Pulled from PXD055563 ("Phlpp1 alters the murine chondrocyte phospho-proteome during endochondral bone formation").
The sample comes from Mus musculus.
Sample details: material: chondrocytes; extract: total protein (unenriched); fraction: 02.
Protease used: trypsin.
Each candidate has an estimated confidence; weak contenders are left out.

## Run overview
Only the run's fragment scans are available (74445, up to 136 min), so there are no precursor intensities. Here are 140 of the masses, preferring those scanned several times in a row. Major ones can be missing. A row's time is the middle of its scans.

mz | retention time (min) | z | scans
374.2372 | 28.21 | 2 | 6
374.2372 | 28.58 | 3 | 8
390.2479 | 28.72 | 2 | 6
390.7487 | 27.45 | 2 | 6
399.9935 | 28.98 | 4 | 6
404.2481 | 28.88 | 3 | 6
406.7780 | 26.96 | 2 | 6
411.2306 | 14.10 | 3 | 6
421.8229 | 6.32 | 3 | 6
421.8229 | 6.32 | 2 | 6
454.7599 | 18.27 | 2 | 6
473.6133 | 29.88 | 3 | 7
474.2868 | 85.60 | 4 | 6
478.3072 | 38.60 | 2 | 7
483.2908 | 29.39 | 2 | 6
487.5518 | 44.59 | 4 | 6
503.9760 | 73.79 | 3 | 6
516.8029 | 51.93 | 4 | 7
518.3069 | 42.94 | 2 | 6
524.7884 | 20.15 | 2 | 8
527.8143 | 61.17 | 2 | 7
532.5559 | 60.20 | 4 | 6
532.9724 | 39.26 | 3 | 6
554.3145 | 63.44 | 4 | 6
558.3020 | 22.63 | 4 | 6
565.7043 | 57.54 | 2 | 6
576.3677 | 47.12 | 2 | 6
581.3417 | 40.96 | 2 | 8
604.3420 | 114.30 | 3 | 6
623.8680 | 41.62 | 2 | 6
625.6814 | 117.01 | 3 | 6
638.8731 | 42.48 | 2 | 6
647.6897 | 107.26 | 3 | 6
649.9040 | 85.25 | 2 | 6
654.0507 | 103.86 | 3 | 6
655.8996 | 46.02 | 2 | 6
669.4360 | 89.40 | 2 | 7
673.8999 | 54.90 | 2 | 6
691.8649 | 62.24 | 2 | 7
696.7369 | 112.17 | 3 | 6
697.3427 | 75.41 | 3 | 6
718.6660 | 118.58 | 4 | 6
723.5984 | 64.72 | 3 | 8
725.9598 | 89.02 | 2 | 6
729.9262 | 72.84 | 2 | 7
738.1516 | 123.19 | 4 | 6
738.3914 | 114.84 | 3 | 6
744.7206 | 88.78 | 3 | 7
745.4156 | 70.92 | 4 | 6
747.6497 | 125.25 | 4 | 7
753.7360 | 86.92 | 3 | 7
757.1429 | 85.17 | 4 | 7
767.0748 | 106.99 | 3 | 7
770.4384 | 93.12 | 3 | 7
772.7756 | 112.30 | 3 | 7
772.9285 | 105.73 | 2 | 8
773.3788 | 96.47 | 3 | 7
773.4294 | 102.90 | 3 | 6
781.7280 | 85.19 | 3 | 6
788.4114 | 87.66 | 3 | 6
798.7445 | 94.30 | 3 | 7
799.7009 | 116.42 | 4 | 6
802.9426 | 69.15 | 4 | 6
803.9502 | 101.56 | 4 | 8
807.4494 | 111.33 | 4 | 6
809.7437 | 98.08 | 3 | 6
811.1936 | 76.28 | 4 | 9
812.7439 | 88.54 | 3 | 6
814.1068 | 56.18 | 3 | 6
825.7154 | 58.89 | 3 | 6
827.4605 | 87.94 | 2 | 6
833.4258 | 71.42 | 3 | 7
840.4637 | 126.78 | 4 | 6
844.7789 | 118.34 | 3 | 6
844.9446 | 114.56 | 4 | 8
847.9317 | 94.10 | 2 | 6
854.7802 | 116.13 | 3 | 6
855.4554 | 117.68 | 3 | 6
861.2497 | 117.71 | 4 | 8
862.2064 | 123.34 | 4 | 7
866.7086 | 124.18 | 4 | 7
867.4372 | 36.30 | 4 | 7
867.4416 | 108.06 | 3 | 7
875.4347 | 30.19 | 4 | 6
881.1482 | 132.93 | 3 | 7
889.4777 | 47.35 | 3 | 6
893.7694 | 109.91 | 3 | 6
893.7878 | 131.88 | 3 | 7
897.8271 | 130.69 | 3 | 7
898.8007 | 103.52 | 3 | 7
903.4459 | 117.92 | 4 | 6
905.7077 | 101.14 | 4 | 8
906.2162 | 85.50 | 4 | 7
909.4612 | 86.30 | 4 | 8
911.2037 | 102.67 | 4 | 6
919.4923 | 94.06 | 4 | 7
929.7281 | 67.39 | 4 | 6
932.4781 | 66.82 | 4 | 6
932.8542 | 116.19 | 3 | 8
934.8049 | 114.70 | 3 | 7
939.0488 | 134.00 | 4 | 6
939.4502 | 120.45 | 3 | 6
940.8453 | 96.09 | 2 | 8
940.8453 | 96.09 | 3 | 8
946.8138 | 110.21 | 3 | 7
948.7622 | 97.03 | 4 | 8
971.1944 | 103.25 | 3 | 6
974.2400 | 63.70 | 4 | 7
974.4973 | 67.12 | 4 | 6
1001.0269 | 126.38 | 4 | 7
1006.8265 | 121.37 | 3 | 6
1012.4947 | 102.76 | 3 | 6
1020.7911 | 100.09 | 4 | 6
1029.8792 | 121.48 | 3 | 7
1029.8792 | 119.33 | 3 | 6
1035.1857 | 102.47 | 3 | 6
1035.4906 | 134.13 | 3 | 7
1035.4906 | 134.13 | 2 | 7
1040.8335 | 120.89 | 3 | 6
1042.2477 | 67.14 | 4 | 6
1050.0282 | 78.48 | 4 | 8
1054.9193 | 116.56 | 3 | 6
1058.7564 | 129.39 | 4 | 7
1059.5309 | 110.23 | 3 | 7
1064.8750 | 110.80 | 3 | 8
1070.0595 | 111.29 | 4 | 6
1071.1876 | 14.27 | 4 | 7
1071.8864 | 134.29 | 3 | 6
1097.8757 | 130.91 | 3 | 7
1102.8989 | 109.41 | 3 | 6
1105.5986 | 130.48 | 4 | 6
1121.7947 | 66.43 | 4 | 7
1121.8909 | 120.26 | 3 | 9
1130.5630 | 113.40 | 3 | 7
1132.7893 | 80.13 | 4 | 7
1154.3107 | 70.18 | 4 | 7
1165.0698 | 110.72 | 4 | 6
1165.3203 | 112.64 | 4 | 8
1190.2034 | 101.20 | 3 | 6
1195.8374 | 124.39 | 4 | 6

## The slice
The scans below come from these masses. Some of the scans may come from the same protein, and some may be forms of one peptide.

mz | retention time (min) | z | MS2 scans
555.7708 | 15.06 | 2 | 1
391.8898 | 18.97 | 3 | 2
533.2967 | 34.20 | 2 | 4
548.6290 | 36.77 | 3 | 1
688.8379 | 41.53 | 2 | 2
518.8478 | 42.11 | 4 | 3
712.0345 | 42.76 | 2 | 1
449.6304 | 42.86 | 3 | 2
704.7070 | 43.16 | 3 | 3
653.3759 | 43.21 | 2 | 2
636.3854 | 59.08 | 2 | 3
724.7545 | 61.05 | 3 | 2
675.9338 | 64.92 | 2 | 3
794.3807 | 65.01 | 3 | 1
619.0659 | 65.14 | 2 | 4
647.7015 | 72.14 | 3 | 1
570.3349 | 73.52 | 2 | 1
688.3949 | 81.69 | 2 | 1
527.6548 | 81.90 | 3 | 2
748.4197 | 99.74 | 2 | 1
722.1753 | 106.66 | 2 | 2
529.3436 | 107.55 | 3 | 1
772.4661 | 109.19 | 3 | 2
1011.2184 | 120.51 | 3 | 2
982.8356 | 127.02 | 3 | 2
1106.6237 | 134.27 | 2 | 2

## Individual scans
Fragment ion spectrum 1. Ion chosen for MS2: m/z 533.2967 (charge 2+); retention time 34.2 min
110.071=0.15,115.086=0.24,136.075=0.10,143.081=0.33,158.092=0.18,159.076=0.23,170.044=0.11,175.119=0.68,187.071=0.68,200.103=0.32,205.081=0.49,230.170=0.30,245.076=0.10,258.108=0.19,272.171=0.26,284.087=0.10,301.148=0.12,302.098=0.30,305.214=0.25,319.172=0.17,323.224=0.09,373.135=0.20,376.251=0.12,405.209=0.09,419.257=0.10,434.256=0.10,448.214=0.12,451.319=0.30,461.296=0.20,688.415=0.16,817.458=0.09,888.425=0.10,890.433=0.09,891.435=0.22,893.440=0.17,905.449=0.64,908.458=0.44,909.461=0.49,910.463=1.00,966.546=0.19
Suggested sequence: (tmtpro)-ALEEGSR
Est. probability: 0.60
Explained peaks:
y1+: 175.12
intact tag: 305.21
y1-NH3+: 158.09
y3+: 319.17
y4+: 448.21
b1+: 376.25

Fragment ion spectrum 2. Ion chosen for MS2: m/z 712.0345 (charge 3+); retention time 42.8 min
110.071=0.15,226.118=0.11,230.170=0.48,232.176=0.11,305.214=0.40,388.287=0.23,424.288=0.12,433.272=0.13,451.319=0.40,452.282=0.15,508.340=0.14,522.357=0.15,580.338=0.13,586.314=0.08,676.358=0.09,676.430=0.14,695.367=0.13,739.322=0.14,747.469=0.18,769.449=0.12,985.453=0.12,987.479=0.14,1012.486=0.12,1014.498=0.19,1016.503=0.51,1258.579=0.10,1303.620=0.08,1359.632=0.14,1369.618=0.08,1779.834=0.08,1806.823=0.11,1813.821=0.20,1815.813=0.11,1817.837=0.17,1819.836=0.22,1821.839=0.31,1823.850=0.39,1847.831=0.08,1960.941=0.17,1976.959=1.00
Suggested sequence: (tmtpro)-QNETADEATTPQAK(tmtpro) and a sodium ion in place of a proton (+21.982 Da), position not fixed by the fragments
Est. probability: 0.40
Explained peaks:
y1+: 451.32
intact tag: 305.21
y4+: 747.47
y2+: 522.36
b1+: 433.27
b6+: 985.45
b3+: 676.36
b10-H2O+: 1369.62

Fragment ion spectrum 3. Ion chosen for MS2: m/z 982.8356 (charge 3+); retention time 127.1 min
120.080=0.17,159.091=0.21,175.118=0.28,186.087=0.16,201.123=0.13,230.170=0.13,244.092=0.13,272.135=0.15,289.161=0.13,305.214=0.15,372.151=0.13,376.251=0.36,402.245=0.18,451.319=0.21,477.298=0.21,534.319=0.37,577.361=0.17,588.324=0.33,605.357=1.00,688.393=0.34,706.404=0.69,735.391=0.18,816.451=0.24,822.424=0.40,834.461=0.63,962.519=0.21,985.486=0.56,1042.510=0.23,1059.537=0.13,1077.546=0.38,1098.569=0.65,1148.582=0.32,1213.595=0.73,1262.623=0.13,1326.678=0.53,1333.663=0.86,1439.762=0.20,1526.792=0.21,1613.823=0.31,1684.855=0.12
Suggested sequence: (tmtpro)-ATGATQQDANASSLLDIYSFWLNR
Est. probability: 0.99
Explained peaks:
b4+: 605.36
b11+: 1333.66
y9+: 1213.60
b5+: 706.40
y8+: 1098.57
b6+: 834.46
y7+: 985.49
y10+: 1326.68
y6+: 822.42
b8+: 1077.55
b3+: 534.32
b1+: 376.25
b5-H2O+: 688.39
y4+: 588.32
b9+: 1148.58
y13+: 1613.82
y1+: 175.12
b6-H2O+: 816.45
b7+: 962.52
b2+: 477.30
y12+: 1526.79
imm. W: 159.09
y11+: 1439.76
y5+: 735.39
y3+: 402.25
imm. F: 120.08
a4+: 577.36
internal AN: 186.09
intact tag: 305.21
y2-NH3+: 272.14
b8-H2O+: 1059.54
internal SL: 201.12
y2+: 289.16
internal QD: 244.09
b10+: 1262.62
internal QQD: 372.15
y14+: 1684.86

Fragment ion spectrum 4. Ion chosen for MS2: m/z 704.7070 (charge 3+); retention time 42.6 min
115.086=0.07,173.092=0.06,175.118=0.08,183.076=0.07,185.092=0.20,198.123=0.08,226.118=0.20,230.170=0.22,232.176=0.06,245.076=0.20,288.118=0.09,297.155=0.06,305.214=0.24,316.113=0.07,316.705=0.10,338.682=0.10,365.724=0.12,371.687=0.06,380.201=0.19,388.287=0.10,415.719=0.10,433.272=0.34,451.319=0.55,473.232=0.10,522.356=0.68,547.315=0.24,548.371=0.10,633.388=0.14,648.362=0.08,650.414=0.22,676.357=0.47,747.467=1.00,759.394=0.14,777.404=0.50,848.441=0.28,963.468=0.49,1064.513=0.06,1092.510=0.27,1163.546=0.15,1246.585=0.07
Suggested sequence: (tmtpro)-QNETADEATTPQAK(tmtpro)
Est. probability: 0.99
Explained peaks:
y4+: 747.47
y2+: 522.36
y1+: 451.32
b4+: 777.40
b6+: 963.47
b3+: 676.36
b1+: 433.27
b5+: 848.44
b7+: 1092.51
b2+: 547.32
intact tag: 305.21
y3+: 650.41
internal DE: 245.08
internal PQ: 226.12
b8+: 1163.55
y3-NH3+: 633.39
b4-H2O+: 759.39
y4-NH3++: 365.72
internal TAD: 288.12
internal PQ-CO: 198.12
a3+: 648.36
b9-H2O+: 1246.59
internal ADE: 316.11
internal PQA: 297.16
a7+: 1064.51
internal TA: 173.09

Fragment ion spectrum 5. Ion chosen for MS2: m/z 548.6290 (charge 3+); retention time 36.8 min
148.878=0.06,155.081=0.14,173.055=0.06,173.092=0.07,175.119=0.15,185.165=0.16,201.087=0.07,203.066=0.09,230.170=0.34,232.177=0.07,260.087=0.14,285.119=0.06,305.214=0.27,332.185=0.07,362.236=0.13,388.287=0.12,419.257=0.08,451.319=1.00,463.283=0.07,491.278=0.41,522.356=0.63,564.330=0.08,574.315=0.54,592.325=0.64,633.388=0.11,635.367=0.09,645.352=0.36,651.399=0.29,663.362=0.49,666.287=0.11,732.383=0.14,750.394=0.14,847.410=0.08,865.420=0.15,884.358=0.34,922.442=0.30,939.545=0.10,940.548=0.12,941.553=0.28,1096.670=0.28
Suggested sequence: (tmtpro)-GETASDGAEAK(tmtpro)
Est. probability: 0.99
Explained peaks:
y1+: 451.32
b3+: 592.33
y2+: 522.36
b3-H2O+: 574.32
b4+: 663.36
b2+: 491.28
b4-H2O+: 645.35
b7+: 922.44
y3+: 651.40
intact tag: 305.21
b6+: 865.42
internal SDG: 260.09
b5-H2O+: 732.38
b5+: 750.39
internal TA-H2O: 155.08
b1+: 362.24
y3-H2O+: 633.39
internal SD: 203.07
a4+: 635.37
a3+: 564.33
b6-H2O+: 847.41
a2+: 463.28
internal TA: 173.09
internal AE: 201.09
internal DG: 173.06

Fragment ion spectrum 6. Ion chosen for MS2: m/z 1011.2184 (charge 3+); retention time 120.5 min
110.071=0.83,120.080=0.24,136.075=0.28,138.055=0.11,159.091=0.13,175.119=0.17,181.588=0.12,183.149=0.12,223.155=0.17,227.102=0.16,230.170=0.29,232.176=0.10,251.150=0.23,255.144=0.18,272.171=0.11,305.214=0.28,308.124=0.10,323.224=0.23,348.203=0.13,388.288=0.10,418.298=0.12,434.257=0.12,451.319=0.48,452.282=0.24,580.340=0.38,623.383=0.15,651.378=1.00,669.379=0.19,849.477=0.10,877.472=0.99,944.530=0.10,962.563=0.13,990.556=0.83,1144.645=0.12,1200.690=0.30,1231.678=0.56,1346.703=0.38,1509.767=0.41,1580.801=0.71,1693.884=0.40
Suggested sequence: (tmtpro)-FQAPEIPLHLAYDSSLVIFQGQPR picked at isotope +1
Est. probability: 0.99
Explained peaks:
b3+: 651.38
b5+: 877.47
b6+: 990.56
imm. H: 110.07
y14+: 1580.80
y11+: 1231.68
y13+: 1509.77
y15+: 1693.88
b2+: 580.34
y12+: 1346.70
b8+: 1200.69
intact tag: 305.21
imm. Y: 136.08
b1+: 452.28
imm. F: 120.08
internal LH: 251.15
b9++: 669.38
y2-NH3+: 255.14
y1+: 175.12
internal LH-CO: 223.16
internal PE: 227.10
a3+: 623.38
internal PLH: 348.20
a6+: 962.56
y10+: 1144.65
y2+: 272.17
a5+: 849.48
y8+: 944.53

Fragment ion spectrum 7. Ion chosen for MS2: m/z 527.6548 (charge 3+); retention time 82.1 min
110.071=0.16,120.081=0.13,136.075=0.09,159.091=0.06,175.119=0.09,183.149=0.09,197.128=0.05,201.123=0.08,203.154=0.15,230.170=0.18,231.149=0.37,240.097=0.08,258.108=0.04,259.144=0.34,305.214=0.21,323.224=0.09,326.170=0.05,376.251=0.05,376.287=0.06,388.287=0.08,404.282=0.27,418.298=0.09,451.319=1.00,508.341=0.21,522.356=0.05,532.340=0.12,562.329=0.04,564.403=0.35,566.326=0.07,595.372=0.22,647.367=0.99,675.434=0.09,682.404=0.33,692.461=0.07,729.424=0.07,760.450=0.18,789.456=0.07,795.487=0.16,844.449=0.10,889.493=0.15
Suggested sequence: (tmtpro)-VQDIEQLK(tmtpro)
Est. probability: 0.99
Explained peaks:
y1+: 451.32
b3+: 647.37
y2+: 564.40
b1+: 404.28
intact tag: 305.21
b4+: 760.45
b5+: 889.49
b2+: 532.34
y3-NH3+: 675.43
internal EQ-H2O: 240.10
y3+: 692.46
a1+: 376.29
internal EQ: 258.11

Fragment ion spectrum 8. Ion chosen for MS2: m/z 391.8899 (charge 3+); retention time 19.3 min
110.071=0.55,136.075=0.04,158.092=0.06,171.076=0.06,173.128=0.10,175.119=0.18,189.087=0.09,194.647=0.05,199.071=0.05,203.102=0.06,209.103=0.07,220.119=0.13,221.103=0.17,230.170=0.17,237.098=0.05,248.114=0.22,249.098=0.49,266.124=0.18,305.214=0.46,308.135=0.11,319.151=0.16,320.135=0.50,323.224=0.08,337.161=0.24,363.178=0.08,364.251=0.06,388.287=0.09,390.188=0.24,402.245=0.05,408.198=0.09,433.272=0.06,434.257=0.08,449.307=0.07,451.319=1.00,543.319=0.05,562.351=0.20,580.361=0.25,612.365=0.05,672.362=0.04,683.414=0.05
Suggested sequence: QHAAVSEK(tmtpro)
Est. probability: 0.99
Explained peaks:
y1+: 451.32
imm. H: 110.07
b3-NH3+: 320.14
b2-NH3+: 249.10
intact tag: 305.21
y2+: 580.36
b3+: 337.16
b4-H2O+: 390.19
b2-H2O+: 248.11
y2-H2O+: 562.35
b2+: 266.12
b3-H2O+: 319.15
b4+: 408.20
internal HA: 209.10

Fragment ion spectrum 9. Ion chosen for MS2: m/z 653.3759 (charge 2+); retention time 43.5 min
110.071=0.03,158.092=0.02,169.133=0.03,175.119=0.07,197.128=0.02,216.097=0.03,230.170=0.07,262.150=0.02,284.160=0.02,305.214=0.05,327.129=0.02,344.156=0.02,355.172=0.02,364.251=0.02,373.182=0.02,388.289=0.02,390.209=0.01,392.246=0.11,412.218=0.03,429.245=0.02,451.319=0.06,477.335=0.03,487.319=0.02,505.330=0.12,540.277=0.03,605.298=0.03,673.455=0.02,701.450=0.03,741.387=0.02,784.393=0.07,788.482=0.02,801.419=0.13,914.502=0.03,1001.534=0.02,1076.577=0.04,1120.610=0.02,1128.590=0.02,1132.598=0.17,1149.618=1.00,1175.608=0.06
Suggested sequence: (tmtpro)-SIPVSQQSR
Est. probability: 0.99
Explained peaks:
y7+: 801.42
b2+: 505.33
b1+: 392.25
y1+: 175.12
y7-NH3+: 784.39
intact tag: 305.21
b4+: 701.45
y8+: 914.50
internal PVSQQ: 540.28
a2+: 477.34
internal PVSQ: 412.22
y5+: 605.30
y1-NH3+: 158.09
b2-H2O+: 487.32
internal PVS: 284.16
y2+: 262.15
internal SQQ: 344.16
y3-NH3+: 373.18
a1+: 364.25
b5+: 788.48
a4+: 673.46
y3+: 390.21

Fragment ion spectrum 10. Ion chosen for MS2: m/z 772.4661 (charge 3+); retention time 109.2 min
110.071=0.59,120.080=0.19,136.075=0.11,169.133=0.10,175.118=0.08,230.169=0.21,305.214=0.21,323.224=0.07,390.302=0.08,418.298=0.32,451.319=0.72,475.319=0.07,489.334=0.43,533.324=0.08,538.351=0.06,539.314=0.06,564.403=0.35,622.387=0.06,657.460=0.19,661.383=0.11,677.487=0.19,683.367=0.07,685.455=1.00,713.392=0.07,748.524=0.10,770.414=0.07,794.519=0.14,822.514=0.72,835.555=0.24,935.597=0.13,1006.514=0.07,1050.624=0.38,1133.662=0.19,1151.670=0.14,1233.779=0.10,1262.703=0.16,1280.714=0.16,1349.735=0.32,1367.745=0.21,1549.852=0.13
Suggested sequence: (tmtpro)-IAPVHIDTESISALIK(tmtpro)
Est. probability: 0.99
Explained peaks:
b4+: 685.46
b5+: 822.51
y1+: 451.32
imm. H: 110.07
b2+: 489.33
b7+: 1050.62
y2+: 564.40
b1+: 418.30
b10-H2O+: 1349.74
y5+: 835.56
intact tag: 305.21
b10+: 1367.75
y3+: 677.49
b8-H2O+: 1133.66
a4+: 657.46
b9-H2O+: 1262.70
b9+: 1280.71
a5+: 794.52
b8+: 1151.67
b12-H2O+: 1549.85
b6+: 935.60
y4+: 748.52
a1+: 390.30

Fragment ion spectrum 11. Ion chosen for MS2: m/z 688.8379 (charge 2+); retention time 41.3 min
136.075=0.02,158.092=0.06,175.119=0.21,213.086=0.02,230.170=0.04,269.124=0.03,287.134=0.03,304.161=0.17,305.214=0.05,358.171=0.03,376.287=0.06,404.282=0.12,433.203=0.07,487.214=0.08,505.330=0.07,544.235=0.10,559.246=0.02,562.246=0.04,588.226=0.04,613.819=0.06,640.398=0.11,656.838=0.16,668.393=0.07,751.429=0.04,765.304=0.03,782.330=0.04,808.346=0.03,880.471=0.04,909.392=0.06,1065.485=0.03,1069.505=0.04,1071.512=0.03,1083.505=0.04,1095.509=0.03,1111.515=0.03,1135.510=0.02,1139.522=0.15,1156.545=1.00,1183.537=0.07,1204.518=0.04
Suggested sequence: (tmtpro)-VTYM(ox)EEER
Est. probability: 0.99
Explained peaks:
y1+: 175.12
y2+: 304.16
parent-CH4SO++: 656.84
b1+: 404.28
a3+: 640.40
y4-H2O+: 544.24
b2+: 505.33
y3+: 433.20
b3+: 668.39
a1+: 376.29
y7-CH4SO+: 909.39
y1-NH3+: 158.09
intact tag: 305.21
b5-CH4SO+: 880.47
b4-CH4SO+: 751.43
y4+: 562.25
y6-CH4SO+: 808.35
y2-NH3+: 287.13
imm. Y: 136.08

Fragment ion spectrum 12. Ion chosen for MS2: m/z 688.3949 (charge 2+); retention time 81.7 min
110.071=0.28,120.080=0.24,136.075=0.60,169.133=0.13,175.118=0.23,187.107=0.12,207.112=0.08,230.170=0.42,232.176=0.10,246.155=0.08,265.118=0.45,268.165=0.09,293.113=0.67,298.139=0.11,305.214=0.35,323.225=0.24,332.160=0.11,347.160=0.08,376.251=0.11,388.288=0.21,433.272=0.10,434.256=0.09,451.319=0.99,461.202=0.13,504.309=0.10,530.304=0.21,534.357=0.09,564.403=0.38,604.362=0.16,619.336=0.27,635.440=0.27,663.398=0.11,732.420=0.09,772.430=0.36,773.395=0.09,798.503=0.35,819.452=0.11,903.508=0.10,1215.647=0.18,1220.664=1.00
Suggested sequence: (tmtpro)-ALDLEGLQGR
Est. probability: 0.90
Explained peaks:
y7+: 772.43
intact tag: 305.21
y1+: 175.12
y5+: 530.30
b3+: 604.36
b1+: 376.25
b6+: 903.51

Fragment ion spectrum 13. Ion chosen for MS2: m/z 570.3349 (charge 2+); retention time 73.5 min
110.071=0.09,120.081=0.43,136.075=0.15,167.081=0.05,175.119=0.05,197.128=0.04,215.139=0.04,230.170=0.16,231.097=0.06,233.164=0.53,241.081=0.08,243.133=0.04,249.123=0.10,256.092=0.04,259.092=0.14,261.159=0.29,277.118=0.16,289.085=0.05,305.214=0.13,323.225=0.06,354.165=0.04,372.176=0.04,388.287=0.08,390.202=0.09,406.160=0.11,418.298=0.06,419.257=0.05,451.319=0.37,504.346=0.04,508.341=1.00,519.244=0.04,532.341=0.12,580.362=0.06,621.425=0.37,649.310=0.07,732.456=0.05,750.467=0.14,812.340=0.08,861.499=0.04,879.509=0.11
Suggested sequence: LFEELGK(tmtpro)
Est. probability: 0.98
Explained peaks:
y2+: 508.34
a2+: 233.16
imm. F: 120.08
y1+: 451.32
y3+: 621.43
b2+: 261.16
internal FE: 277.12
y4+: 750.47
internal EE: 259.09
intact tag: 305.21
internal FEE: 406.16
y5+: 879.51
internal FE-CO: 249.12
b3+: 390.20
internal EE-H2O: 241.08
internal EE-CO: 231.10
y4-H2O+: 732.46
internal EEL: 372.18
internal EEL-H2O: 354.17
b4+: 519.24
internal EL: 243.13
internal EL-CO: 215.14
y5-H2O+: 861.50

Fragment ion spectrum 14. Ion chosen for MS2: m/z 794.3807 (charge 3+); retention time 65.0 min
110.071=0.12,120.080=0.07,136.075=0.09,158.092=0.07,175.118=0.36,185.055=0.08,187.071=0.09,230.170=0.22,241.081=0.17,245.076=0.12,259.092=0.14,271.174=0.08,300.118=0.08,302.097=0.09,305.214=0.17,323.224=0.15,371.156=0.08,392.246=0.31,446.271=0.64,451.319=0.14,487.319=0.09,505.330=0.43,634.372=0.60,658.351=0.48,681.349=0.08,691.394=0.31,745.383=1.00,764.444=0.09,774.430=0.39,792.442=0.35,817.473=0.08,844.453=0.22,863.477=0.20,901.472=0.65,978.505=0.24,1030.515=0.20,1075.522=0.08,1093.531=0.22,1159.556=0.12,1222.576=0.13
Suggested sequence: (tmtpro)-SIEGTADDEEEGVSPDSAIR
Est. probability: 0.99
Explained peaks:
y7+: 745.38
y9+: 901.47
y4+: 446.27
b3+: 634.37
y6+: 658.35
b2+: 505.33
b5-H2O+: 774.43
y1+: 175.12
b5+: 792.44
b1+: 392.25
b4+: 691.39
b7+: 978.51
b8+: 1093.53
y8+: 844.45
b6+: 863.48
y10+: 1030.52
intact tag: 305.21
internal EE-H2O: 241.08
internal EE: 259.09
b9+: 1222.58
y11+: 1159.56
internal DE: 245.08
internal ADD: 302.10
b2-H2O+: 487.32
a5+: 764.44
internal EG: 187.07
internal SPD: 300.12
b8-H2O+: 1075.52
y2-NH3+: 271.17
internal PDSA: 371.16
y1-NH3+: 158.09

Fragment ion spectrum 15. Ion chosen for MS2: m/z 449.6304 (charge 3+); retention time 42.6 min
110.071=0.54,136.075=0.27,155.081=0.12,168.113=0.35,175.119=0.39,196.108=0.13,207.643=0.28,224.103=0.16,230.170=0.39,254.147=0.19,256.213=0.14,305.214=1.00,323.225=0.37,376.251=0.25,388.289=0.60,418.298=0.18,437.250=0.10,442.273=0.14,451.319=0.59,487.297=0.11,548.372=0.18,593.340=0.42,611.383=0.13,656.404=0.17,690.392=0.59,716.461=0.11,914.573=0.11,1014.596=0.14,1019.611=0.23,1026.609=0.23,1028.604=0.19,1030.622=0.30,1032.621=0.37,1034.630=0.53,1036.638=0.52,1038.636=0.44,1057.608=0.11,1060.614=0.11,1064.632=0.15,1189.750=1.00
Suggested sequence: (tmtpro)-AVRPPAK(tmtpro)
Est. probability: 0.90
Explained peaks:
intact tag: 305.21
y1+: 451.32
b1+: 376.25
y4+: 716.46

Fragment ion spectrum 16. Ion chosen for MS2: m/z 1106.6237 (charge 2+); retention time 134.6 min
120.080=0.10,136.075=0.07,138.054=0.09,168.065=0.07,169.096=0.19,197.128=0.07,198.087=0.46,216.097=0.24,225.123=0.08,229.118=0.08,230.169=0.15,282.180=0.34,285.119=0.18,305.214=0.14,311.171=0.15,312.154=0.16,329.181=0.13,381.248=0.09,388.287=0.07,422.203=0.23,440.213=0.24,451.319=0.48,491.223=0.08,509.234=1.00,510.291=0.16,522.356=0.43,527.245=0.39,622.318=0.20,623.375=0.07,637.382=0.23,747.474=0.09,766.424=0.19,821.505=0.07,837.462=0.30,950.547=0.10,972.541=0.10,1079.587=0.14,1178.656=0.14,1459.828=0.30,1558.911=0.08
Suggested sequence: not identified

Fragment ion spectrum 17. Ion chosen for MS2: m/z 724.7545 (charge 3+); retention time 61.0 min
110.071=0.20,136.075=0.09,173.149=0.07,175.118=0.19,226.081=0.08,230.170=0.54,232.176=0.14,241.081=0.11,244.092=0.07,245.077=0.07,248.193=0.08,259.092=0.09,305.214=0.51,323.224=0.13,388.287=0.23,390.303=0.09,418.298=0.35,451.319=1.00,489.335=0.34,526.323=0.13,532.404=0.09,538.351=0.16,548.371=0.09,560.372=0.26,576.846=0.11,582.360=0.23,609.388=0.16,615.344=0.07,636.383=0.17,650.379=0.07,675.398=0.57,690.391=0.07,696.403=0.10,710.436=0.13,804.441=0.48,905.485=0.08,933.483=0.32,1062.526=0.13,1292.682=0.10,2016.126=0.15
Suggested sequence: (tmtpro)-K(tmtpro)GQETFYTASK(tmtpro)
Est. probability: 0.99
Explained peaks:
y1+: 451.32
intact tag: 305.21
y2+: 538.35
y3+: 609.39
y4+: 710.44
b4++: 526.32
b5++: 576.85
imm. Y: 136.08
b6++: 650.38
Likely interfering peptide: (tmtpro)-LAADEEENADNNMK(tmtpro) (3+), giving b2+ 489.34, b3+ 560.37, y2+ 582.36, b4+ 675.40, y3+ 696.40, b5+ 804.44, b6+ 933.48, b7+ 1062.53

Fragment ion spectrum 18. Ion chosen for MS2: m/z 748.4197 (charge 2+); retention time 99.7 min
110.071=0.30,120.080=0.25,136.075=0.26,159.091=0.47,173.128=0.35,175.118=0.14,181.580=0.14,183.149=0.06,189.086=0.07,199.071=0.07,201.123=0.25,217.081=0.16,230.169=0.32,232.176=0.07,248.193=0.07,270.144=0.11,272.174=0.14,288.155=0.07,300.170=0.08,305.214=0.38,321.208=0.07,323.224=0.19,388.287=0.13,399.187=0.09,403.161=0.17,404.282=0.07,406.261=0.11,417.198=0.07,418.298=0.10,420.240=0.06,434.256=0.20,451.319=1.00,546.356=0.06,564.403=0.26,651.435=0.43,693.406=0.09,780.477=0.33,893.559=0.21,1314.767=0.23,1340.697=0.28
Suggested sequence: TVSEWLESIK(tmtpro)
Est. probability: 0.99
Explained peaks:
y1+: 451.32
imm. W: 159.09
y3+: 651.44
intact tag: 305.21
a2+: 173.13
y4+: 780.48
y2+: 564.40
b2+: 201.12
y5+: 893.56
internal SEW: 403.16
internal SE: 217.08
internal WL-CO: 272.17
b3-H2O+: 270.14
b4-H2O+: 399.19
internal WL: 300.17
internal SE-CO: 189.09
b3+: 288.16
b4+: 417.20
internal SE-H2O: 199.07

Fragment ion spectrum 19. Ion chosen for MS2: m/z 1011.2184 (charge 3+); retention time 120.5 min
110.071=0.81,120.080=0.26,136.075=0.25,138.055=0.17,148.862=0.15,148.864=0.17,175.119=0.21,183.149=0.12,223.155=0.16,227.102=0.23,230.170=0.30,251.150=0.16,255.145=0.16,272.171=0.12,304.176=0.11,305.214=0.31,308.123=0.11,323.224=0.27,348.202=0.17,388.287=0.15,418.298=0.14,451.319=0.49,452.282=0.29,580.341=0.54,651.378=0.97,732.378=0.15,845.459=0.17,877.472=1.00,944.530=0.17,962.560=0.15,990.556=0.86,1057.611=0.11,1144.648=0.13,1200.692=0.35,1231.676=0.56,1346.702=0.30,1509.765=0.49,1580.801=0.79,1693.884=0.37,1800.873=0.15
Suggested sequence: (tmtpro)-FQAPEIPLHLAYDSSLVIFQGQPR picked at isotope +1
Est. probability: 0.99
Explained peaks:
b5+: 877.47
b3+: 651.38
b6+: 990.56
imm. H: 110.07
y14+: 1580.80
y11+: 1231.68
b2+: 580.34
y13+: 1509.77
y15+: 1693.88
b8+: 1200.69
intact tag: 305.21
y12+: 1346.70
b1+: 452.28
imm. F: 120.08
imm. Y: 136.08
internal PE: 227.10
y1+: 175.12
y7+: 845.46
y8+: 944.53
internal PLH: 348.20
internal LH-CO: 223.16
y2-NH3+: 255.15
internal LH: 251.15
a6+: 962.56
y6+: 732.38
y10+: 1144.65
y2+: 272.17
y9+: 1057.61

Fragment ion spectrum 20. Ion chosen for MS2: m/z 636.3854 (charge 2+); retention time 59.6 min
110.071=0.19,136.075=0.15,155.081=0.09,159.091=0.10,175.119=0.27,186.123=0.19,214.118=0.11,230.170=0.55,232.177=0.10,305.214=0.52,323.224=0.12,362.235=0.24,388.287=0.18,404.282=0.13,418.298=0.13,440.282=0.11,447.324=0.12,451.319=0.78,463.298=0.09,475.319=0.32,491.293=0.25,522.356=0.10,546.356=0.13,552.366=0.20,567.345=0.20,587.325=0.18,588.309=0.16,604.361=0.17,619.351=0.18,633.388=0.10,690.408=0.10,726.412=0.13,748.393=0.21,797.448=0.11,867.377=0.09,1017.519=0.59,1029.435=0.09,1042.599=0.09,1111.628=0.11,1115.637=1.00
Suggested sequence: (tmtpro)-GIASGMK(tmtpro)
Est. probability: 0.99
Explained peaks:
y1+: 451.32
intact tag: 305.21
b2+: 475.32
b1+: 362.24
y4+: 726.41
b3+: 546.36
a2+: 447.32
y5+: 797.45
b4+: 633.39
b5+: 690.41

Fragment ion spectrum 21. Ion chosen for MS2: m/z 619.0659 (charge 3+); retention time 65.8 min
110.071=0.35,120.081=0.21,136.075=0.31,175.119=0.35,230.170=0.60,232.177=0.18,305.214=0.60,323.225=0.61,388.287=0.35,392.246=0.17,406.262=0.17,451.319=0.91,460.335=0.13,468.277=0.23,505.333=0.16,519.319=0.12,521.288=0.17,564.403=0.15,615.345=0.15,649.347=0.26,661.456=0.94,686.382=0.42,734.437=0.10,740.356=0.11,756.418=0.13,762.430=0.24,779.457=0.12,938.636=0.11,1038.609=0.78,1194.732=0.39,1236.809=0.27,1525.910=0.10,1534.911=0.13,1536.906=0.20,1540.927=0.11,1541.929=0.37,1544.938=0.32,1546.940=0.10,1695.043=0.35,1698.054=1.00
Suggested sequence: (tmtpro)-SEQLK(tmtpro)PLK(tmtpro)
Est. probability: 0.99
Explained peaks:
y3+: 661.46
y1+: 451.32
intact tag: 305.21
b5+: 1194.73
b3+: 649.35
b4+: 762.43
b2+: 521.29
b1+: 392.25
y2+: 564.40
a4+: 734.44

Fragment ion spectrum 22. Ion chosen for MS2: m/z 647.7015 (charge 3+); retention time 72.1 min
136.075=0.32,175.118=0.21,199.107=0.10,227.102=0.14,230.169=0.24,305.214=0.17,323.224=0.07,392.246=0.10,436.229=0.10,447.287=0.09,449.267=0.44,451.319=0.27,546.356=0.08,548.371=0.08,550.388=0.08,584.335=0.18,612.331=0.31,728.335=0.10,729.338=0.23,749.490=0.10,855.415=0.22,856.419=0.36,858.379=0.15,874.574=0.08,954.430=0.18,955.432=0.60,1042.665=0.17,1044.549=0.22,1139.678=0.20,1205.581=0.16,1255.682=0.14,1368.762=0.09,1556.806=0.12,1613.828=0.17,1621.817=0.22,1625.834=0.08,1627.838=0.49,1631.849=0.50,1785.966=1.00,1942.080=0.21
Suggested sequence: (tmtpro)-K(tmtpro)C(cam)PEMLQSLAR
Est. probability: 0.60
Explained peaks:
y9+: 1044.55
y1+: 175.12
intact tag: 305.21

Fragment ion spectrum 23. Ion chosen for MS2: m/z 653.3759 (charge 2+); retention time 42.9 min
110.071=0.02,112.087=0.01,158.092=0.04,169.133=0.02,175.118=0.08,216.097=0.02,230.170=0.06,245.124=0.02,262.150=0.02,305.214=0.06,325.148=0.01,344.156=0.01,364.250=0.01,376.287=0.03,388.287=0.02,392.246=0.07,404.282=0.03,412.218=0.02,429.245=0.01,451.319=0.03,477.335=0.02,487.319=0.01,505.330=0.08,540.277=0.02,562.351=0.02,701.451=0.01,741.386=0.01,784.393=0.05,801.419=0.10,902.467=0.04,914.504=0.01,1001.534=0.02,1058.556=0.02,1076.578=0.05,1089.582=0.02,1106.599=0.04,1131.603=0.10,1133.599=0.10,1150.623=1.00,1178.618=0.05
The same precursor as scan 9. Shared peaks include that scan's b1+, b2+, b4+, y1+, y2+, y7+ and y8+.
Suggested sequence: (tmtpro)-SIPVSQQSR
Est. probability: 0.99
Explained peaks:
y7+: 801.42
b2+: 505.33
y1+: 175.12
b1+: 392.25
intact tag: 305.21
y7-NH3+: 784.39
y1-NH3+: 158.09
a2+: 477.34
internal PVSQQ: 540.28
y2+: 262.15
internal PVSQ: 412.22
y2-NH3+: 245.12
internal SQQ: 344.16
y8+: 914.50
b2-H2O+: 487.32
b4+: 701.45
a1+: 364.25
imm. R-NH3: 112.09

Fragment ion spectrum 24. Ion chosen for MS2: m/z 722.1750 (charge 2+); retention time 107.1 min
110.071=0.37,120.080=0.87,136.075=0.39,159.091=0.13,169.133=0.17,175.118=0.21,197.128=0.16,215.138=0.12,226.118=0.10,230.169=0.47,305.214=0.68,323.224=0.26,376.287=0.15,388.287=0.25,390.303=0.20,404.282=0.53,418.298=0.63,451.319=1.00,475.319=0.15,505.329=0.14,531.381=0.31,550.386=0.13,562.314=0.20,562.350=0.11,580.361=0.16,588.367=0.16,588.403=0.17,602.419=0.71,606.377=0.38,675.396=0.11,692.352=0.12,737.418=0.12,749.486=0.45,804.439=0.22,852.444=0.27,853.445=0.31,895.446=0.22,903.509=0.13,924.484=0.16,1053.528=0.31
Suggested sequence: no confident match

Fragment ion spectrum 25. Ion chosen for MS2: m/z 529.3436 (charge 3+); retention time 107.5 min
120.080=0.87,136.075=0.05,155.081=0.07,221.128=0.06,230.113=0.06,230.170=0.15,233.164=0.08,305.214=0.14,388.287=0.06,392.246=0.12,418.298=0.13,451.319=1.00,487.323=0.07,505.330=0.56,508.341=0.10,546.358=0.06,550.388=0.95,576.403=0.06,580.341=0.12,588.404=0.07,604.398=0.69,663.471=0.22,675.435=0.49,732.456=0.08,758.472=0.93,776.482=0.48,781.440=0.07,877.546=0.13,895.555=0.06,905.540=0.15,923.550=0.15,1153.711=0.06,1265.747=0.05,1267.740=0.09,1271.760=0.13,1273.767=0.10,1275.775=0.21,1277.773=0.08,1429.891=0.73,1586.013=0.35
Suggested sequence: (tmtpro)-SLVATFIVK(tmtpro)
Est. probability: 0.99
Explained peaks:
y1+: 451.32
y2+: 550.39
b5-H2O+: 758.47
imm. F: 120.08
b3+: 604.40
b2+: 505.33
b4+: 675.44
b5+: 776.48
parent+: 1586.01
y3+: 663.47
b6-H2O+: 905.54
b6+: 923.55
intact tag: 305.21
b1+: 392.25
b2-H2O+: 487.32
a6+: 895.56
a3+: 576.40

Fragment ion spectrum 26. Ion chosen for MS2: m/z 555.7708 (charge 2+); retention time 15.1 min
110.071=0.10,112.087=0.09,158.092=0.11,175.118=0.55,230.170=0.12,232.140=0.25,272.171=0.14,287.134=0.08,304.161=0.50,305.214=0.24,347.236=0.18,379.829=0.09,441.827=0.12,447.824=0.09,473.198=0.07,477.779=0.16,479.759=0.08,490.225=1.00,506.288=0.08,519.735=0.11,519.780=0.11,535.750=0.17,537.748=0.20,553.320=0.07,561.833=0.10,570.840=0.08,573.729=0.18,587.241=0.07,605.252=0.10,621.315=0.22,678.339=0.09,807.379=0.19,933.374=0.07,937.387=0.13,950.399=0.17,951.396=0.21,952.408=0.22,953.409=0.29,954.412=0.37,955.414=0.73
Suggested sequence: (tmtpro)-SNDGEER
Est. probability: 0.99
Explained peaks:
y4+: 490.23
y1+: 175.12
y2+: 304.16
intact tag: 305.21
b3+: 621.32
b5+: 807.38
y1-NH3+: 158.09
y5+: 605.25
imm. R-NH3: 112.09
b4+: 678.34
b2+: 506.29
y2-NH3+: 287.13
y4-NH3+: 473.20
y5-H2O+: 587.24

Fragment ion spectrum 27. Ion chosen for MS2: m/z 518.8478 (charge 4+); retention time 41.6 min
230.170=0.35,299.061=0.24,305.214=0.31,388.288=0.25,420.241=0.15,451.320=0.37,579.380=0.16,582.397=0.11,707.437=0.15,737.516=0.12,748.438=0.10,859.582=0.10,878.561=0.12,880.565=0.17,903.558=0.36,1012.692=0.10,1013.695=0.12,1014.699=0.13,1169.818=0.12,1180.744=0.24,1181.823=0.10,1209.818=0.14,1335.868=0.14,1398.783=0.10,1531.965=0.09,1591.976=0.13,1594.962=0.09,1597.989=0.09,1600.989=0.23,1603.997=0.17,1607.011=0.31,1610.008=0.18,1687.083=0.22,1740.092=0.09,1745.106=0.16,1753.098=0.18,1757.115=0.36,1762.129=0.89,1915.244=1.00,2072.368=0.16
Suggested sequence: (tmtpro)-K(tmtpro)K(tmtpro)PVQQK(tmtpro)
Est. probability: 0.99
Explained peaks:
y1+: 451.32
y5+: 903.56
intact tag: 305.21
y2+: 579.38
parent+: 2072.37
y3+: 707.44
y6+: 1335.87
b2+: 1169.82
b1+: 737.52

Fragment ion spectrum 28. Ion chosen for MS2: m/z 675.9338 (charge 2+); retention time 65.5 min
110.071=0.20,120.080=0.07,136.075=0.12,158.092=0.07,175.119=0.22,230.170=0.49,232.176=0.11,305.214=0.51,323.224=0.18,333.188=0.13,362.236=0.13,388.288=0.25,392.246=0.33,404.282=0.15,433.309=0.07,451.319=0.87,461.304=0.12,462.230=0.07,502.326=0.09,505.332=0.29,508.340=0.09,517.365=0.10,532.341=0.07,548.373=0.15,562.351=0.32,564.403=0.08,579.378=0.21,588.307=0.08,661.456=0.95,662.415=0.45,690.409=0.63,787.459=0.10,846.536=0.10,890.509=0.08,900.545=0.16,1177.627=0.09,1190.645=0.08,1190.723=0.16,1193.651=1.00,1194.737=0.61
Suggested sequence: (tmtpro)-SLGQPIK(tmtpro)
Est. probability: 0.99
Explained peaks:
y3+: 661.46
y1+: 451.32
b4+: 690.41
intact tag: 305.21
a4+: 662.42
b1+: 392.25
b3+: 562.35
b2+: 505.33
b6+: 900.55
b5+: 787.46
y5+: 846.54
y2+: 564.40
y1-H2O+: 433.31

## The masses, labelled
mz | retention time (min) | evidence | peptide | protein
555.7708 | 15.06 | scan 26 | (tmtpro)-SNDGEER | Pds5a
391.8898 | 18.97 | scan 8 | QHAAVSEK(tmtpro) | Pds5b
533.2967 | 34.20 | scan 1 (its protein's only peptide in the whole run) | (tmtpro)-ALEEGSR (uncertain) | Atp6v0a2, if the peptide is right (rests on one peptide)
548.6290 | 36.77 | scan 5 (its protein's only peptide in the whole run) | (tmtpro)-GETASDGAEAK(tmtpro) | Wdhd1 (rests on one peptide)
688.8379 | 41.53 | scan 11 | (tmtpro)-VTYM(ox)EEER | Hspa4
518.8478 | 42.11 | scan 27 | (tmtpro)-K(tmtpro)K(tmtpro)PVQQK(tmtpro) | Nolc1
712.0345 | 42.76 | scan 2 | (tmtpro)-QNETADEATTPQAK(tmtpro) with a sodium ion in place of a proton (+21.982 Da) (unlocalised) (only a guess) | Nolc1, if the peptide is right
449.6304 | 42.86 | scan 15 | (tmtpro)-AVRPPAK(tmtpro) | Nolc1
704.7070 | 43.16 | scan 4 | (tmtpro)-QNETADEATTPQAK(tmtpro) | Nolc1
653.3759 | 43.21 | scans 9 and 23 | (tmtpro)-SIPVSQQSR | Epha2
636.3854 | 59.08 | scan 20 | (tmtpro)-GIASGMK(tmtpro) | Epha2 (or a close relative)
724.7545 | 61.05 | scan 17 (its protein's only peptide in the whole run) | (tmtpro)-K(tmtpro)GQETFYTASK(tmtpro) | Txnrd3 (rests on one peptide)
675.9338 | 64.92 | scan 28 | (tmtpro)-SLGQPIK(tmtpro) | Hspa4
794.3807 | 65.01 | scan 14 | (tmtpro)-SIEGTADDEEEGVSPDSAIR | Pds5a
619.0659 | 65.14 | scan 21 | (tmtpro)-SEQLK(tmtpro)PLK(tmtpro) | Epha2
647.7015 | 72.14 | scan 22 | (tmtpro)-K(tmtpro)C(cam)PEMLQSLAR (uncertain) | Epha2, if the peptide is right
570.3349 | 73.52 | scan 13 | LFEELGK(tmtpro) | Hspa4 (or a close relative)
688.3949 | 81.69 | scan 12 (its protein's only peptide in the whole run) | (tmtpro)-ALDLEGLQGR | Brat1 (rests on one peptide)
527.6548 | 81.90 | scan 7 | (tmtpro)-VQDIEQLK(tmtpro) | Pds5b
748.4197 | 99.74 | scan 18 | TVSEWLESIK(tmtpro) | Epha2
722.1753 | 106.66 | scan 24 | unknown | -
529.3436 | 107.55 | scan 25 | (tmtpro)-SLVATFIVK(tmtpro) | Pds5b
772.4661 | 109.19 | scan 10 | (tmtpro)-IAPVHIDTESISALIK(tmtpro) | Pds5b
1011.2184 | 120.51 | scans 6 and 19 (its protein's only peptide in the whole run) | (tmtpro)-FQAPEIPLHLAYDSSLVIFQGQPR picked at isotope +1 | Eng (rests on one peptide)
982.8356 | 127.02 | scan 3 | (tmtpro)-ATGATQQDANASSLLDIYSFWLNR | Nolc1
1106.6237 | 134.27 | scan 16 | unknown | -

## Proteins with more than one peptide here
- Scans 3, 4, 15 and 27: 4 peptides of Nucleolar and coiled-body phosphoprotein 1 (Nolc1, E9Q5C9). These scans cover residues 37-60, 147-153, 161-167 and 591-604 of its 702 residues. Scan 2 may belong here too.
- Scans 7, 8, 10 and 25: 4 peptides of Sister chromatid cohesion protein PDS5 homolog B (Pds5b, Q4VA53). These scans cover residues 608-623, 787-795, 975-982 and 1008-1015 of its 1446 residues.
- Scans 9, 18, 20, 21 and 23: 4 peptides of Ephrin type-A receptor 2 (Epha2, Q03145). These scans cover residues 458-466, 580-587, 723-729 and 909-918 of its 977 residues. 1 of the peptides could also come from a close relative. Scan 22 may belong here too.
- Scans 11, 13 and 28: 3 peptides of Heat shock 70 kDa protein 4 (Hspa4, Q61316). These scans cover residues 103-110, 681-687 and 699-705 of its 841 residues. 1 of the peptides could also come from a close relative.
- Scans 14 and 26: 2 peptides of Sister chromatid cohesion protein PDS5 homolog A (Pds5a, Q6A026). These scans cover residues 292-298 and 637-656 of its 1332 residues.